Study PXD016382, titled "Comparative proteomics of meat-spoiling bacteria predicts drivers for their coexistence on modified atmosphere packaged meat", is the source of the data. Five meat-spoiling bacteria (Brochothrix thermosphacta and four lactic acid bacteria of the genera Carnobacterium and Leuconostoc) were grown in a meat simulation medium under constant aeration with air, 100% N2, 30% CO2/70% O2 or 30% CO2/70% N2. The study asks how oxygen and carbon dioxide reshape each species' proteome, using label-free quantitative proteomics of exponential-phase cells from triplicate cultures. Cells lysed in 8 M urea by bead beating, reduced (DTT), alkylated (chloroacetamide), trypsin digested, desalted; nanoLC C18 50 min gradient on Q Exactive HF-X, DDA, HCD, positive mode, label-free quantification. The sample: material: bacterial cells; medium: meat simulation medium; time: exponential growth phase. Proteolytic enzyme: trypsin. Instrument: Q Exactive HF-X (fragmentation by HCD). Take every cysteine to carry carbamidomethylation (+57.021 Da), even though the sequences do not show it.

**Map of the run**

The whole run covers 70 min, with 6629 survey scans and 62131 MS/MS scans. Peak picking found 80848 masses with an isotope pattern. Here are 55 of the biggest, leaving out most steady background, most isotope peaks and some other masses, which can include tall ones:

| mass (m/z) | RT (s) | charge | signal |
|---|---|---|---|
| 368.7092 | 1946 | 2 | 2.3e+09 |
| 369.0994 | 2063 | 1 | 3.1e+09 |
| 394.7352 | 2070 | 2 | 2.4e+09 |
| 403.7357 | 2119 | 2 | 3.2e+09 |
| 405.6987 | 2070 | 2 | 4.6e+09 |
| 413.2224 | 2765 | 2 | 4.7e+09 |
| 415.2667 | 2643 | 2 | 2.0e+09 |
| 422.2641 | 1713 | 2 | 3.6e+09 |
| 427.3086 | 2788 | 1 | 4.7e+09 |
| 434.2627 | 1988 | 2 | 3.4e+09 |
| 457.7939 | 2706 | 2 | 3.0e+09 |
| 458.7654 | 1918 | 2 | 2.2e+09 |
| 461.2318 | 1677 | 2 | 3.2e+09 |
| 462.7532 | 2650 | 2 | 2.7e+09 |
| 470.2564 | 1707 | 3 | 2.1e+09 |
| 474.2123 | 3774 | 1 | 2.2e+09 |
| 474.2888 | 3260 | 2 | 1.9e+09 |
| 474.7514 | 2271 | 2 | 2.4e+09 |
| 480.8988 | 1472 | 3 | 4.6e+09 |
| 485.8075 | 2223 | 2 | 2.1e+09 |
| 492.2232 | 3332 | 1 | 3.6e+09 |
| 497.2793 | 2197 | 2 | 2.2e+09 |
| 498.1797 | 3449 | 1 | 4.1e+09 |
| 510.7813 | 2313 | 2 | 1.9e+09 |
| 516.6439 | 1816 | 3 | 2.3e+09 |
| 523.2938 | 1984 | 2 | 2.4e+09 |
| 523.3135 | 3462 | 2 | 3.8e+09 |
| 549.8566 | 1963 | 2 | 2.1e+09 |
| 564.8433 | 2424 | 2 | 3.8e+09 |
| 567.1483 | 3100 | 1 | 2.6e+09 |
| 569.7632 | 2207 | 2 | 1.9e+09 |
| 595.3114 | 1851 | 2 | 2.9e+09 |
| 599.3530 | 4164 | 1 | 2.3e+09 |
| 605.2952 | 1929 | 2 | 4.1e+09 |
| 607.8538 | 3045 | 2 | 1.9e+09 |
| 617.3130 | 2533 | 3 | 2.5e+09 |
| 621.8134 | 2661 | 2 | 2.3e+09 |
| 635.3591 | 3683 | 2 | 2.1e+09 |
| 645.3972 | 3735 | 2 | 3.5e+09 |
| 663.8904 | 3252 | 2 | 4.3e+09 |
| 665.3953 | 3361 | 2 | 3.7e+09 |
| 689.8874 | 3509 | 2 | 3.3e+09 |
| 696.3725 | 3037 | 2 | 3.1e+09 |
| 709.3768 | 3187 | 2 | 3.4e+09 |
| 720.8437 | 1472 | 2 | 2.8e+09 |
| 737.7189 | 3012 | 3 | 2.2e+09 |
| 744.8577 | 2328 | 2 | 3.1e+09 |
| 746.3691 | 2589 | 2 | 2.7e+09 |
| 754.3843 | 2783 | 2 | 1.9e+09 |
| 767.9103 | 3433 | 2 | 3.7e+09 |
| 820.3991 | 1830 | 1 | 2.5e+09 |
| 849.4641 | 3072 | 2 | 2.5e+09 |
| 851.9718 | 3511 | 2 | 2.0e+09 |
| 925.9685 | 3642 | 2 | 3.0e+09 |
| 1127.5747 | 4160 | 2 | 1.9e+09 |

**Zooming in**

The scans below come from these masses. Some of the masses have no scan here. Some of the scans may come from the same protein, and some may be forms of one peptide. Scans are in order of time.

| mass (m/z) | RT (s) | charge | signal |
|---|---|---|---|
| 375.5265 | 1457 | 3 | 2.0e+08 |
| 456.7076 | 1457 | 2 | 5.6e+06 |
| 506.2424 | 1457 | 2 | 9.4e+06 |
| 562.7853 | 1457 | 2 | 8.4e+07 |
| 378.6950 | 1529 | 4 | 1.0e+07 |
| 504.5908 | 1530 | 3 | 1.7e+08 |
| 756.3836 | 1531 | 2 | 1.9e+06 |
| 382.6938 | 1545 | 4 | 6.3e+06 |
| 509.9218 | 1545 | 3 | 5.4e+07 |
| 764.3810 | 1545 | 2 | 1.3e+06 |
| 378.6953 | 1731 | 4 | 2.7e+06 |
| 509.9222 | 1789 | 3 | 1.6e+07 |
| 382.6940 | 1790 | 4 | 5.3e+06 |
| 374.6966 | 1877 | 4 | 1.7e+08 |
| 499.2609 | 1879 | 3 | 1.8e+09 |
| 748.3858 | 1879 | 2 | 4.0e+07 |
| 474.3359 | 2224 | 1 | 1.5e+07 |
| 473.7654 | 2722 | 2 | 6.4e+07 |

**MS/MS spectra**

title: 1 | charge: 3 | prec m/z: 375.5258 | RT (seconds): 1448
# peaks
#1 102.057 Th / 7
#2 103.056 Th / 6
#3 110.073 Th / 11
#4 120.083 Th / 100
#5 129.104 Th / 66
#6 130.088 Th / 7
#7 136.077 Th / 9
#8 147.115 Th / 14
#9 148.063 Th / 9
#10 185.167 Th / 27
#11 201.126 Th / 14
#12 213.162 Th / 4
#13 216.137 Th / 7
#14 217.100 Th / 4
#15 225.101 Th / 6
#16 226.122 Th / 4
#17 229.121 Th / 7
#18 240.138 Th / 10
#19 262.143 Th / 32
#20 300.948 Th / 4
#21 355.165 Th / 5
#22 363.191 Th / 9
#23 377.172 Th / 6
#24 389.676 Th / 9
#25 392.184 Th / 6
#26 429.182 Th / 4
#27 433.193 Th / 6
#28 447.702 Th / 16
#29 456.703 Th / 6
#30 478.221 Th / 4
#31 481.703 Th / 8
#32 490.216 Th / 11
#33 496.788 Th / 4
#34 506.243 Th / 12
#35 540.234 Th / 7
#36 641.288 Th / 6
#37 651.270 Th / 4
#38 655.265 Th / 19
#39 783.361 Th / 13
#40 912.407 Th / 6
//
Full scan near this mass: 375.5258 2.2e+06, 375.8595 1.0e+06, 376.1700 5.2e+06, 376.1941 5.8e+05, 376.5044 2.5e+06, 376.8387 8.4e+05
Candidate: LVEKDYDDK
ID confidence: high
Source protein: Extracellular electron transfer flavoprotein PplA (pplA, A0AAW9K6Z1)
Peak labels:
129.10  y(1)-H2O
262.14  y(2)
185.17  a(2)
655.27  y(5)
447.70  y(7)-H2O++
147.12  y(1)
783.36  y(6)
506.24  y(8)++
136.08  Imm-Y
130.09  y(1)-NH3
102.06  Imm-E
540.23  y(4)
392.18  y(6)++
377.17  y(3)
456.70  y(7)++
912.41  y(7)
213.16  b(2)

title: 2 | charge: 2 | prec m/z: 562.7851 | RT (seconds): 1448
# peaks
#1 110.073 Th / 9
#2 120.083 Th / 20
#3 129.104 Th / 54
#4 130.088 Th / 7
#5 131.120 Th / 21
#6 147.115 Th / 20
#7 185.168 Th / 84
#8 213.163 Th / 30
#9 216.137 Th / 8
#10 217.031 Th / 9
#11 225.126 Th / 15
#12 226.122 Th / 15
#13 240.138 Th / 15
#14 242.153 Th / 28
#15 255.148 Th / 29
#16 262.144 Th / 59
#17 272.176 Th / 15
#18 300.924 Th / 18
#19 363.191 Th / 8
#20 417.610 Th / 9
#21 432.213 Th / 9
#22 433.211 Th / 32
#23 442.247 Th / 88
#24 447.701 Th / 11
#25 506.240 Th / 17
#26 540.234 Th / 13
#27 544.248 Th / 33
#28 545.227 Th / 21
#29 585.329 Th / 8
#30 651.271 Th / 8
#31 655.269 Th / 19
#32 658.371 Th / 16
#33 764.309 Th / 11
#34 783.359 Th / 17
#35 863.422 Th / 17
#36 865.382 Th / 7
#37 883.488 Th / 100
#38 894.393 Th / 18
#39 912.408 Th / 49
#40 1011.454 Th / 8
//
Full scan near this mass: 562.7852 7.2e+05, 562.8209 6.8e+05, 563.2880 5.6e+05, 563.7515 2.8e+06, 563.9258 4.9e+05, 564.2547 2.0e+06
Same neutral mass as scan 1, in a different charge state and at about the same time. Recurring here: that scan's b(2), y(1), y(2), y(4), y(5), y(6), y(7) and y(8)++.
Candidate: LVEKDYDDK
ID confidence: high
Source protein: Extracellular electron transfer flavoprotein PplA (pplA, A0AAW9K6Z1)
Peak labels:
185.17  a(2)
262.14  y(2)
129.10  y(1)-H2O
912.41  y(7)
213.16  b(2)
147.12  y(1)
655.27  y(5)
894.39  y(7)-H2O
783.36  y(6)
863.42  b(7)
506.24  y(8)++
540.23  y(4)
447.70  y(7)-H2O++
432.21  b(7)++
585.33  b(5)
1011.45  y(8)
130.09  y(1)-NH3

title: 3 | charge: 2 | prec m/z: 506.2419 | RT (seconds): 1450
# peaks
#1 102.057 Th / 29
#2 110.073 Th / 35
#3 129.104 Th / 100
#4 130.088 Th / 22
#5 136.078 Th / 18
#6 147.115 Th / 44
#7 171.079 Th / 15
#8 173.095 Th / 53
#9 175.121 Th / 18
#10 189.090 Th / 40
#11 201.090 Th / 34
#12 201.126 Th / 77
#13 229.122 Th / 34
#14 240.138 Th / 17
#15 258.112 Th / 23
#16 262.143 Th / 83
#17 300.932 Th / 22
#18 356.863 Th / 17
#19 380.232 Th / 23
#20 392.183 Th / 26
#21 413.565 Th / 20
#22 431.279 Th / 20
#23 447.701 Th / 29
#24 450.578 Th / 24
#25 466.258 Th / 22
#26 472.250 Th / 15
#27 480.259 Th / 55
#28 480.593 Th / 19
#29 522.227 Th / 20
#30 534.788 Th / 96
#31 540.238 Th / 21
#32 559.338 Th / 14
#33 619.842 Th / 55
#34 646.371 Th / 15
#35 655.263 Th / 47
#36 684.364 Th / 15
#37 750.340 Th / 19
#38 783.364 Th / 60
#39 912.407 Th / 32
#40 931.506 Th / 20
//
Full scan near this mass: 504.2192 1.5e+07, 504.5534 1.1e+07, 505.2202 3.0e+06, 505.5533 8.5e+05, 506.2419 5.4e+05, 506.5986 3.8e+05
Relative to scan 1, the neutral mass is about 113.09 Da lighter. The two peak together, so the shorter may have broken off the longer in the ion source. Recurring here: scan 1's y(1), y(2), y(4), y(5), y(6), y(6)++ and y(7).
Candidate: VEKDYDDK
ID confidence: high
Source protein: Extracellular electron transfer flavoprotein PplA (pplA, A0AAW9K6Z1)
Peak labels:
129.10  y(1)-H2O
262.14  y(2)
201.13  a(2)
783.36  y(6)
655.26  y(5)
147.12  y(1)
229.12  b(2)
912.41  y(7)
102.06  Imm-E
447.70  y(7)-H2O++
392.18  y(6)++
130.09  y(1)-NH3
540.24  y(4)
522.23  y(4)-H2O
750.34  b(6)
136.08  Imm-Y
472.25  b(4)

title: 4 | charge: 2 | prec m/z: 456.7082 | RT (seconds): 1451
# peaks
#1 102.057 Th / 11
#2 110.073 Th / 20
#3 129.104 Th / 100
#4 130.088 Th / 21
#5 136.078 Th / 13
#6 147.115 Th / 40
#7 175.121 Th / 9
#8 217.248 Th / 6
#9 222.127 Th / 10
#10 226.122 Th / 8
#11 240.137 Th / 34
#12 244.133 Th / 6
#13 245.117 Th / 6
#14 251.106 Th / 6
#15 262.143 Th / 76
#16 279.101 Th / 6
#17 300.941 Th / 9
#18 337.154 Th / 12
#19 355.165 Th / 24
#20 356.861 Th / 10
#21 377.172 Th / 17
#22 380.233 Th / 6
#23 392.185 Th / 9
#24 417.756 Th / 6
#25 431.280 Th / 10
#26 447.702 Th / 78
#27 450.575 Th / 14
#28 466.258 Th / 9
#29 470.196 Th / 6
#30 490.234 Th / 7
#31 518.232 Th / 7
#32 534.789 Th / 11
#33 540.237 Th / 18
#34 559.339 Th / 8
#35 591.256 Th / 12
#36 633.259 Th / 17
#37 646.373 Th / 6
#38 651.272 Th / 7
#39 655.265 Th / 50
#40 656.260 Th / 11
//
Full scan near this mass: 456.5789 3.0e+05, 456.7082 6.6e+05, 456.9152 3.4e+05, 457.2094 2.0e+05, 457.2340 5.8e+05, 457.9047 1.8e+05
Relative to scan 3, the neutral mass is about 99.07 Da lighter. The two peak together, so the shorter may have broken off the longer in the ion source. Shared peaks include that scan's y(1), y(2), y(4), y(5) and y(6)++. Shifted by that mass: that scan's b(6) to 651.27 (b(5) here).
Candidate: EKDYDDK
ID confidence: high
Source protein: Extracellular electron transfer flavoprotein PplA (pplA, A0AAW9K6Z1)
Peak labels:
129.10  y(1)-H2O
447.70  parent-H2O++
262.14  y(2)
655.27  y(5)
147.12  y(1)
240.14  b(2)-H2O
355.17  b(3)-H2O
130.09  y(1)-NH3
540.24  y(4)
633.26  b(5)-H2O
377.17  y(3)
136.08  Imm-Y
102.06  a(1)
392.19  y(6)++
518.23  b(4)-H2O
651.27  b(5)
244.13  y(2)-H2O
245.12  y(2)-NH3
279.10  internal DY
251.11  internal DY-CO

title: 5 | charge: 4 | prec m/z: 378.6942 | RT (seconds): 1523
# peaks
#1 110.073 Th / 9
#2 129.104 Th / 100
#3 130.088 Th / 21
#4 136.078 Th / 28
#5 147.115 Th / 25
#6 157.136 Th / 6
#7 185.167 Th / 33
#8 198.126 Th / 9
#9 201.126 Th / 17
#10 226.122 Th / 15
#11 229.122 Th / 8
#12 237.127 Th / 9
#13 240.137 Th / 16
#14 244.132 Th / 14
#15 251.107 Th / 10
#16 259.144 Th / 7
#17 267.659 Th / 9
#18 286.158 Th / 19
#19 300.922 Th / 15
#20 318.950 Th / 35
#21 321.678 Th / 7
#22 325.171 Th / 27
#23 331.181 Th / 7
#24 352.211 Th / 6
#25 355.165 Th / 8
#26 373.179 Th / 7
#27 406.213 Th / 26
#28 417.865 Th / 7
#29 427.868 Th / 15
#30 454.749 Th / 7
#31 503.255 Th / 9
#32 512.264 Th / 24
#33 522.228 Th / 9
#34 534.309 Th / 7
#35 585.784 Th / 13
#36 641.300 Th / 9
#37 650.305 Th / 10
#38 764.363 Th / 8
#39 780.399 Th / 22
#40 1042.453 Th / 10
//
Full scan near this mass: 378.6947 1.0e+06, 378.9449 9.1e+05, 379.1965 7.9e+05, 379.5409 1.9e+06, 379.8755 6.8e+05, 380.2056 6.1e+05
Relative to scan 1, this peptide measures about 387.19 Da heavier. Shared peaks include scan 1's y(1). Shifted by that mass, divided by the ion's charge: scan 1's y(3) to 764.36 (y(6) here), y(5) to 1042.45 (y(8) here), y(6)++ to 585.78 (y(9)++ here), y(7)++ to 650.31 (y(10)++ here).
Candidate: LVEKDYDDKGW(ox)K
ID confidence: medium
Source protein: Extracellular electron transfer flavoprotein PplA (pplA, A0AAW9K6Z1), if the peptide is right
Peak labels:
129.10  y(1)-H2O
185.17  a(2)
136.08  Imm-Y
325.17  y(5)++
406.21  y(3)
147.12  y(1)
130.09  y(1)-NH3
585.78  y(9)++
650.31  y(10)++
1042.45  y(8)
641.30  y(10)-H2O++
522.23  internal KDYD
267.66  y(4)++
764.36  y(6)
355.17  internal EKD-H2O
331.18  y(2)-H2O
373.18  internal EKD
534.31  y(4)
259.14  y(4)-NH3++

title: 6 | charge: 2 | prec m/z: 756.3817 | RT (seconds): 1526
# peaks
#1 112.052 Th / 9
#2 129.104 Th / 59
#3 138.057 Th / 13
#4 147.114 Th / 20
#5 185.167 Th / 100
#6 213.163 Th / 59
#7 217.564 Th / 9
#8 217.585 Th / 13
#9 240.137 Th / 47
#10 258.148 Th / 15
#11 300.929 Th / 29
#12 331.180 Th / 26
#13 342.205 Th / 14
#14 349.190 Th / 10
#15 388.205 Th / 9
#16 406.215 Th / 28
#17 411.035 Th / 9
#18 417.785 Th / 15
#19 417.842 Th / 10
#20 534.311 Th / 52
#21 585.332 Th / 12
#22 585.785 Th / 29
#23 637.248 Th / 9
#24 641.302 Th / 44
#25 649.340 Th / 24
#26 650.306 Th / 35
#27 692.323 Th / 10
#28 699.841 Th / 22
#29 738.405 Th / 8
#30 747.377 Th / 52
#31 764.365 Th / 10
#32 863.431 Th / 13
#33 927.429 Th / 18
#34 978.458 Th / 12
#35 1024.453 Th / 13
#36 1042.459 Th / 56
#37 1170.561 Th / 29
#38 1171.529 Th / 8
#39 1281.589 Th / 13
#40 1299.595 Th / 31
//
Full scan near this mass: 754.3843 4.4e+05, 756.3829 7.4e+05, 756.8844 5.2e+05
Against scan 2, this peptide measures about 387.19 Da heavier. Shared peaks include that scan's b(2), b(5), b(7) and y(1). Shifted by that mass: that scan's y(2) to 649.34 (y(5) here), y(4) to 927.43 (y(7) here), y(5) to 1042.46 (y(8) here), y(6) to 1170.56 (y(9) here), y(7) to 1299.60 (y(10) here).
Candidate: LVEKDYDDKGW(ox)K
ID confidence: fairly high
Source protein: Extracellular electron transfer flavoprotein PplA (pplA, A0AAW9K6Z1)
Peak labels:
185.17  a(2)
129.10  y(1)-H2O
213.16  b(2)
1042.46  y(8)
534.31  y(4)
747.38  parent-H2O++
240.14  internal EK-H2O
641.30  y(10)-H2O++
650.31  y(10)++
1299.60  y(10)
585.79  y(9)++
1170.56  y(9)
406.22  y(3)
331.18  y(2)-H2O
649.34  y(5)
699.84  y(11)++
147.11  y(1)
927.43  y(7)
258.15  internal EK
342.21  b(3)
1024.45  y(8)-H2O
1281.59  y(10)-H2O
863.43  b(7)
978.46  b(8)
585.33  b(5)
764.37  y(6)
349.19  y(2)
388.21  y(3)-H2O

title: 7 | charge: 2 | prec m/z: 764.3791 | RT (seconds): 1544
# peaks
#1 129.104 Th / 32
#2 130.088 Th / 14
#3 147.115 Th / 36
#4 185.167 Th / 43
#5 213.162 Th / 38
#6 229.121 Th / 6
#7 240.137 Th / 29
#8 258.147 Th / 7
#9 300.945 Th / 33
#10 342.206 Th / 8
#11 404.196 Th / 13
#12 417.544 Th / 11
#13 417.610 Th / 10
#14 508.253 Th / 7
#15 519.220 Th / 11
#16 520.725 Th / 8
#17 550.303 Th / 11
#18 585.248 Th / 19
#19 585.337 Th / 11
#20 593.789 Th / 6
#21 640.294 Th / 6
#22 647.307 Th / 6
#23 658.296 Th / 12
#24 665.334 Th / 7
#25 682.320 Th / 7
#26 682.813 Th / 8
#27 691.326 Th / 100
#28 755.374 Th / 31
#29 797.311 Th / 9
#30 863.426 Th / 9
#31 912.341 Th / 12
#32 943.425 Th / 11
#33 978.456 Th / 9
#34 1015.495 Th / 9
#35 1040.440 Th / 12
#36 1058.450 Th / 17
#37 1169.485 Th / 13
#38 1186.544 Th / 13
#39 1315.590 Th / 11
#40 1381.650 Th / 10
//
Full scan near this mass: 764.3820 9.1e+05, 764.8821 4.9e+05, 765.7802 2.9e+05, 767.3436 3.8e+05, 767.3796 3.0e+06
Against scan 6, this peptide measures about 15.99 Da heavier. The peaks in common include that scan's b(2), b(3), b(5), b(7), b(8) and y(1). Moved by the same mass: scan 6's y(4) to 550.30, y(5) to 665.33, y(7) to 943.43, y(8) to 1058.45, y(9) to 1186.54.
Candidate: LVEKDYDDKGW(diox)K
ID confidence: fairly high
Source protein: Extracellular electron transfer flavoprotein PplA (pplA, A0AAW9K6Z1)
Peak labels:
691.33  b(11)++
185.17  a(2)
213.16  b(2)
147.12  y(1)
129.10  y(1)-H2O
755.37  parent-H2O++
240.14  internal EK-H2O
1058.45  y(8)
130.09  y(1)-NH3
404.20  y(3)-H2O
1186.54  y(9)
1040.44  y(8)-H2O
658.30  y(10)++
585.34  b(5)
943.43  y(7)
1315.59  y(10)
550.30  y(4)
1381.65  b(11)
978.46  b(8)
863.43  b(7)
520.73  y(8)-H2O++
342.21  b(3)
682.81  b(11)-NH3++
665.33  y(5)
258.15  internal EK
682.32  b(11)-H2O++
593.79  y(9)++
229.12  internal VE

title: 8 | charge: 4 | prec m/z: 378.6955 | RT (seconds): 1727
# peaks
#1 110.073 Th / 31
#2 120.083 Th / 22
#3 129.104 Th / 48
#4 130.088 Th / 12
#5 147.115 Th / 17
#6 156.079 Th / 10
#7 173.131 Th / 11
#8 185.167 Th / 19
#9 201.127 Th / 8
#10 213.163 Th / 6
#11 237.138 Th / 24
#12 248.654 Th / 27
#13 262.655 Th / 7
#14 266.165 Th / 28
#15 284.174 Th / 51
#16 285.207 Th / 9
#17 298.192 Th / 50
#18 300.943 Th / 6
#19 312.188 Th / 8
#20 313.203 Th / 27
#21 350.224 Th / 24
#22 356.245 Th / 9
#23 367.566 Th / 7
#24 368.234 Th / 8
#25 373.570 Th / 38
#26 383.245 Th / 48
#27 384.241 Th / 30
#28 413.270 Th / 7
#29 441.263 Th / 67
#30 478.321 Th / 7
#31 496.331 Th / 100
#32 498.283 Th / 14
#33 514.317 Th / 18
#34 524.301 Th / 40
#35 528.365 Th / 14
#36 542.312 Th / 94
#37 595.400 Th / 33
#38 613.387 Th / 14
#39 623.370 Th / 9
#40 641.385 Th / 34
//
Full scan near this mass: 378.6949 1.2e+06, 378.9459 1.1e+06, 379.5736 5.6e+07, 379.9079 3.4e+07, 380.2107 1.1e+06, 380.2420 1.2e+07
Candidate: no confident match

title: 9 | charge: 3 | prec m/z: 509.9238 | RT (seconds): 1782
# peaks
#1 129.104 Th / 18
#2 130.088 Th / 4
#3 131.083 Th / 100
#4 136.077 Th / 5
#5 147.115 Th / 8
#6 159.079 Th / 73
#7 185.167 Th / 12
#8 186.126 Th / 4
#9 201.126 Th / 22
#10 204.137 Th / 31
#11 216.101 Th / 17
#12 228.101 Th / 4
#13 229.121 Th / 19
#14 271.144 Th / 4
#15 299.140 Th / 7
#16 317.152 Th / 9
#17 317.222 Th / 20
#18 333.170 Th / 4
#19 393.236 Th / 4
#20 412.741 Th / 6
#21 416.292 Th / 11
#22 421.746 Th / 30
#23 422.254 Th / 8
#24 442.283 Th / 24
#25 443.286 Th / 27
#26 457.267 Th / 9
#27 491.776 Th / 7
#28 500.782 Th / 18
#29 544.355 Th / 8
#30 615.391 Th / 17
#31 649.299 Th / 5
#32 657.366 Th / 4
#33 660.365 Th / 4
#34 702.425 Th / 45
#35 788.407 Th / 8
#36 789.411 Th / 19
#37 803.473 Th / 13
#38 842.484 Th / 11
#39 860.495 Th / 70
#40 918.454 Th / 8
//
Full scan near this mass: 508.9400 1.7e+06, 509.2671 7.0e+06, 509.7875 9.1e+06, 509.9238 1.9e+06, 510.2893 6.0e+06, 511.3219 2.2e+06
Candidate: no reliable match

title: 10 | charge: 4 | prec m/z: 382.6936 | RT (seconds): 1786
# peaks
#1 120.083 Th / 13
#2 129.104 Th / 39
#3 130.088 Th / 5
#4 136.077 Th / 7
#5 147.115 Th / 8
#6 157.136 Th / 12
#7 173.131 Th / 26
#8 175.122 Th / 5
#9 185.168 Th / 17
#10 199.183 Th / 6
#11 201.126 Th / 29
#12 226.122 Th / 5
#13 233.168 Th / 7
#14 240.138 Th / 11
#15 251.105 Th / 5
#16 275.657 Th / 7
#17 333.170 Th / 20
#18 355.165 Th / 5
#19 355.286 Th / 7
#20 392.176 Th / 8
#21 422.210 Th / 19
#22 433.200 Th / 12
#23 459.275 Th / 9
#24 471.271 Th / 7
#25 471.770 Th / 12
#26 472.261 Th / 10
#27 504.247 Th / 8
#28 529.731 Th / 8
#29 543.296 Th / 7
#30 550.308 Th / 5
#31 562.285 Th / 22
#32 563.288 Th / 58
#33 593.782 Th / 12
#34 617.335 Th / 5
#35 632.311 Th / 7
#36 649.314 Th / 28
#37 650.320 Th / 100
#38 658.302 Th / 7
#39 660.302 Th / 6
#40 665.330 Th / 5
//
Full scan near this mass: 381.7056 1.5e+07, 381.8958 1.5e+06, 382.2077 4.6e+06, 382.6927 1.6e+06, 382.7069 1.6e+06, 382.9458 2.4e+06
Same neutral mass as scan 7, in a different charge state, but 4 min later. Recurring here: scan 7's y(1), y(4), y(5), y(9)++ and y(10)++.
Candidate: LVEKDYDDKGW(diox)K
ID confidence: fairly high
Source protein: Extracellular electron transfer flavoprotein PplA (pplA, A0AAW9K6Z1)
Peak labels:
129.10  y(1)-H2O
333.17  y(5)++
422.21  y(3)
185.17  a(2)
593.78  y(9)++
529.73  y(8)++
147.12  y(1)
136.08  Imm-Y
275.66  y(4)++
658.30  y(10)++
665.33  y(5)
130.09  y(1)-NH3
550.31  y(4)

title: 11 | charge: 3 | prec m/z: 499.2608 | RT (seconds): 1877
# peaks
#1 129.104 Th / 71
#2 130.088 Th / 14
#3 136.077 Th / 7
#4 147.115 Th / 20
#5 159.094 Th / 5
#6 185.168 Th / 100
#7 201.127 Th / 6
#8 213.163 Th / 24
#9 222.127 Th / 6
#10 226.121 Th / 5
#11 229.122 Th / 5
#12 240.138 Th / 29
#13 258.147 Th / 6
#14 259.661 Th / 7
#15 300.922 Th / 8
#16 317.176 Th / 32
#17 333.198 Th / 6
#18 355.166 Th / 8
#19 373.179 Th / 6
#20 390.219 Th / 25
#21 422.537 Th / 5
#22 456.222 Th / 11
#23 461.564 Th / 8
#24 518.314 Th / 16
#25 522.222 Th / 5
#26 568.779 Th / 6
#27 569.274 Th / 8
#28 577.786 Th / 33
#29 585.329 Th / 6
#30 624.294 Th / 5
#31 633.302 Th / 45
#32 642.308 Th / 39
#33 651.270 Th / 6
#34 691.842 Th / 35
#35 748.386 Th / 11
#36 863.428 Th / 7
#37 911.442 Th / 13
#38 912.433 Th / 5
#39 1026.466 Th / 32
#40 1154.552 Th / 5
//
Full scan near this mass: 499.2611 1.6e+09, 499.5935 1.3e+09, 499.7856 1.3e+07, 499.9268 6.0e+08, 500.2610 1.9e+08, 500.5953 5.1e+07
Relative to scan 6, this peptide measures about 15.99 Da lighter. Shared peaks include scan 6's b(2), b(5), b(7) and y(1). Shifted by that mass: scan 6's y(2) to 333.20, y(3) to 390.22, y(4) to 518.31, y(7) to 911.44, y(8) to 1026.47.
Candidate: LVEKDYDDKGWK
ID confidence: high
Source protein: Extracellular electron transfer flavoprotein PplA (pplA, A0AAW9K6Z1)
Peak labels:
185.17  a(2)
129.10  y(1)-H2O
633.30  y(10)-H2O++
642.31  y(10)++
691.84  y(11)++
577.79  y(9)++
1026.47  y(8)
317.18  y(5)++
240.14  internal EK-H2O
390.22  y(3)
213.16  b(2)
147.12  y(1)
518.31  y(4)
130.09  y(1)-NH3
911.44  y(7)
456.22  y(7)++
748.39  parent++
569.27  y(9)-NH3++
461.56  y(11)+++
355.17  internal EKD-H2O
863.43  b(7)
136.08  Imm-Y
259.66  y(4)++
201.13  internal VE-CO
258.15  internal EK
568.78  y(9)-H2O++
373.18  internal EKD
585.33  b(5)
333.20  y(2)
229.12  internal VE
1154.55  y(9)
159.09  Imm-W

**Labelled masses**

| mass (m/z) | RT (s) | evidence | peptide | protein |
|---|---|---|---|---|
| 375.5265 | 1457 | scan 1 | LVEKDYDDK | pplA |
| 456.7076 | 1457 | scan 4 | EKDYDDK | pplA |
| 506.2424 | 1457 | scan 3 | VEKDYDDK | pplA |
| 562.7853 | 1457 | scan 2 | LVEKDYDDK | pplA |
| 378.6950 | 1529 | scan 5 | LVEKDYDDKGW(ox)K (uncertain) | pplA, if the peptide is right |
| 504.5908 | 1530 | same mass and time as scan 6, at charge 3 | LVEKDYDDKGW(ox)K | pplA |
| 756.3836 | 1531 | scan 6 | LVEKDYDDKGW(ox)K | pplA |
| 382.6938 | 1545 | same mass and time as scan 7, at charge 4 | LVEKDYDDKGW(diox)K | pplA |
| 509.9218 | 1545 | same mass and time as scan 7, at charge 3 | LVEKDYDDKGW(diox)K | pplA |
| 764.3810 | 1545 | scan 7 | LVEKDYDDKGW(diox)K | pplA |
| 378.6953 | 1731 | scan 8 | unassigned | - |
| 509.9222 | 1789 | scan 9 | unassigned | - |
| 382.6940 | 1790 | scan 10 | LVEKDYDDKGW(diox)K | pplA |
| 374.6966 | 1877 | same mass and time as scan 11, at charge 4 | LVEKDYDDKGWK | pplA |
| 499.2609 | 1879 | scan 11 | LVEKDYDDKGWK | pplA |
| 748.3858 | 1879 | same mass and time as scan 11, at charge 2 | LVEKDYDDKGWK | pplA |
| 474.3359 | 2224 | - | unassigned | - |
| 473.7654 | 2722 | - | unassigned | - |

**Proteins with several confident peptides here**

- Scans 1, 2, 3, 4, 6, 7, 10 and 11: 4 peptides of Extracellular electron transfer flavoprotein PplA (pplA, A0AAW9K6Z1). These scans cover residues 71-82 of its 312 residues. Scan 5 may belong here too.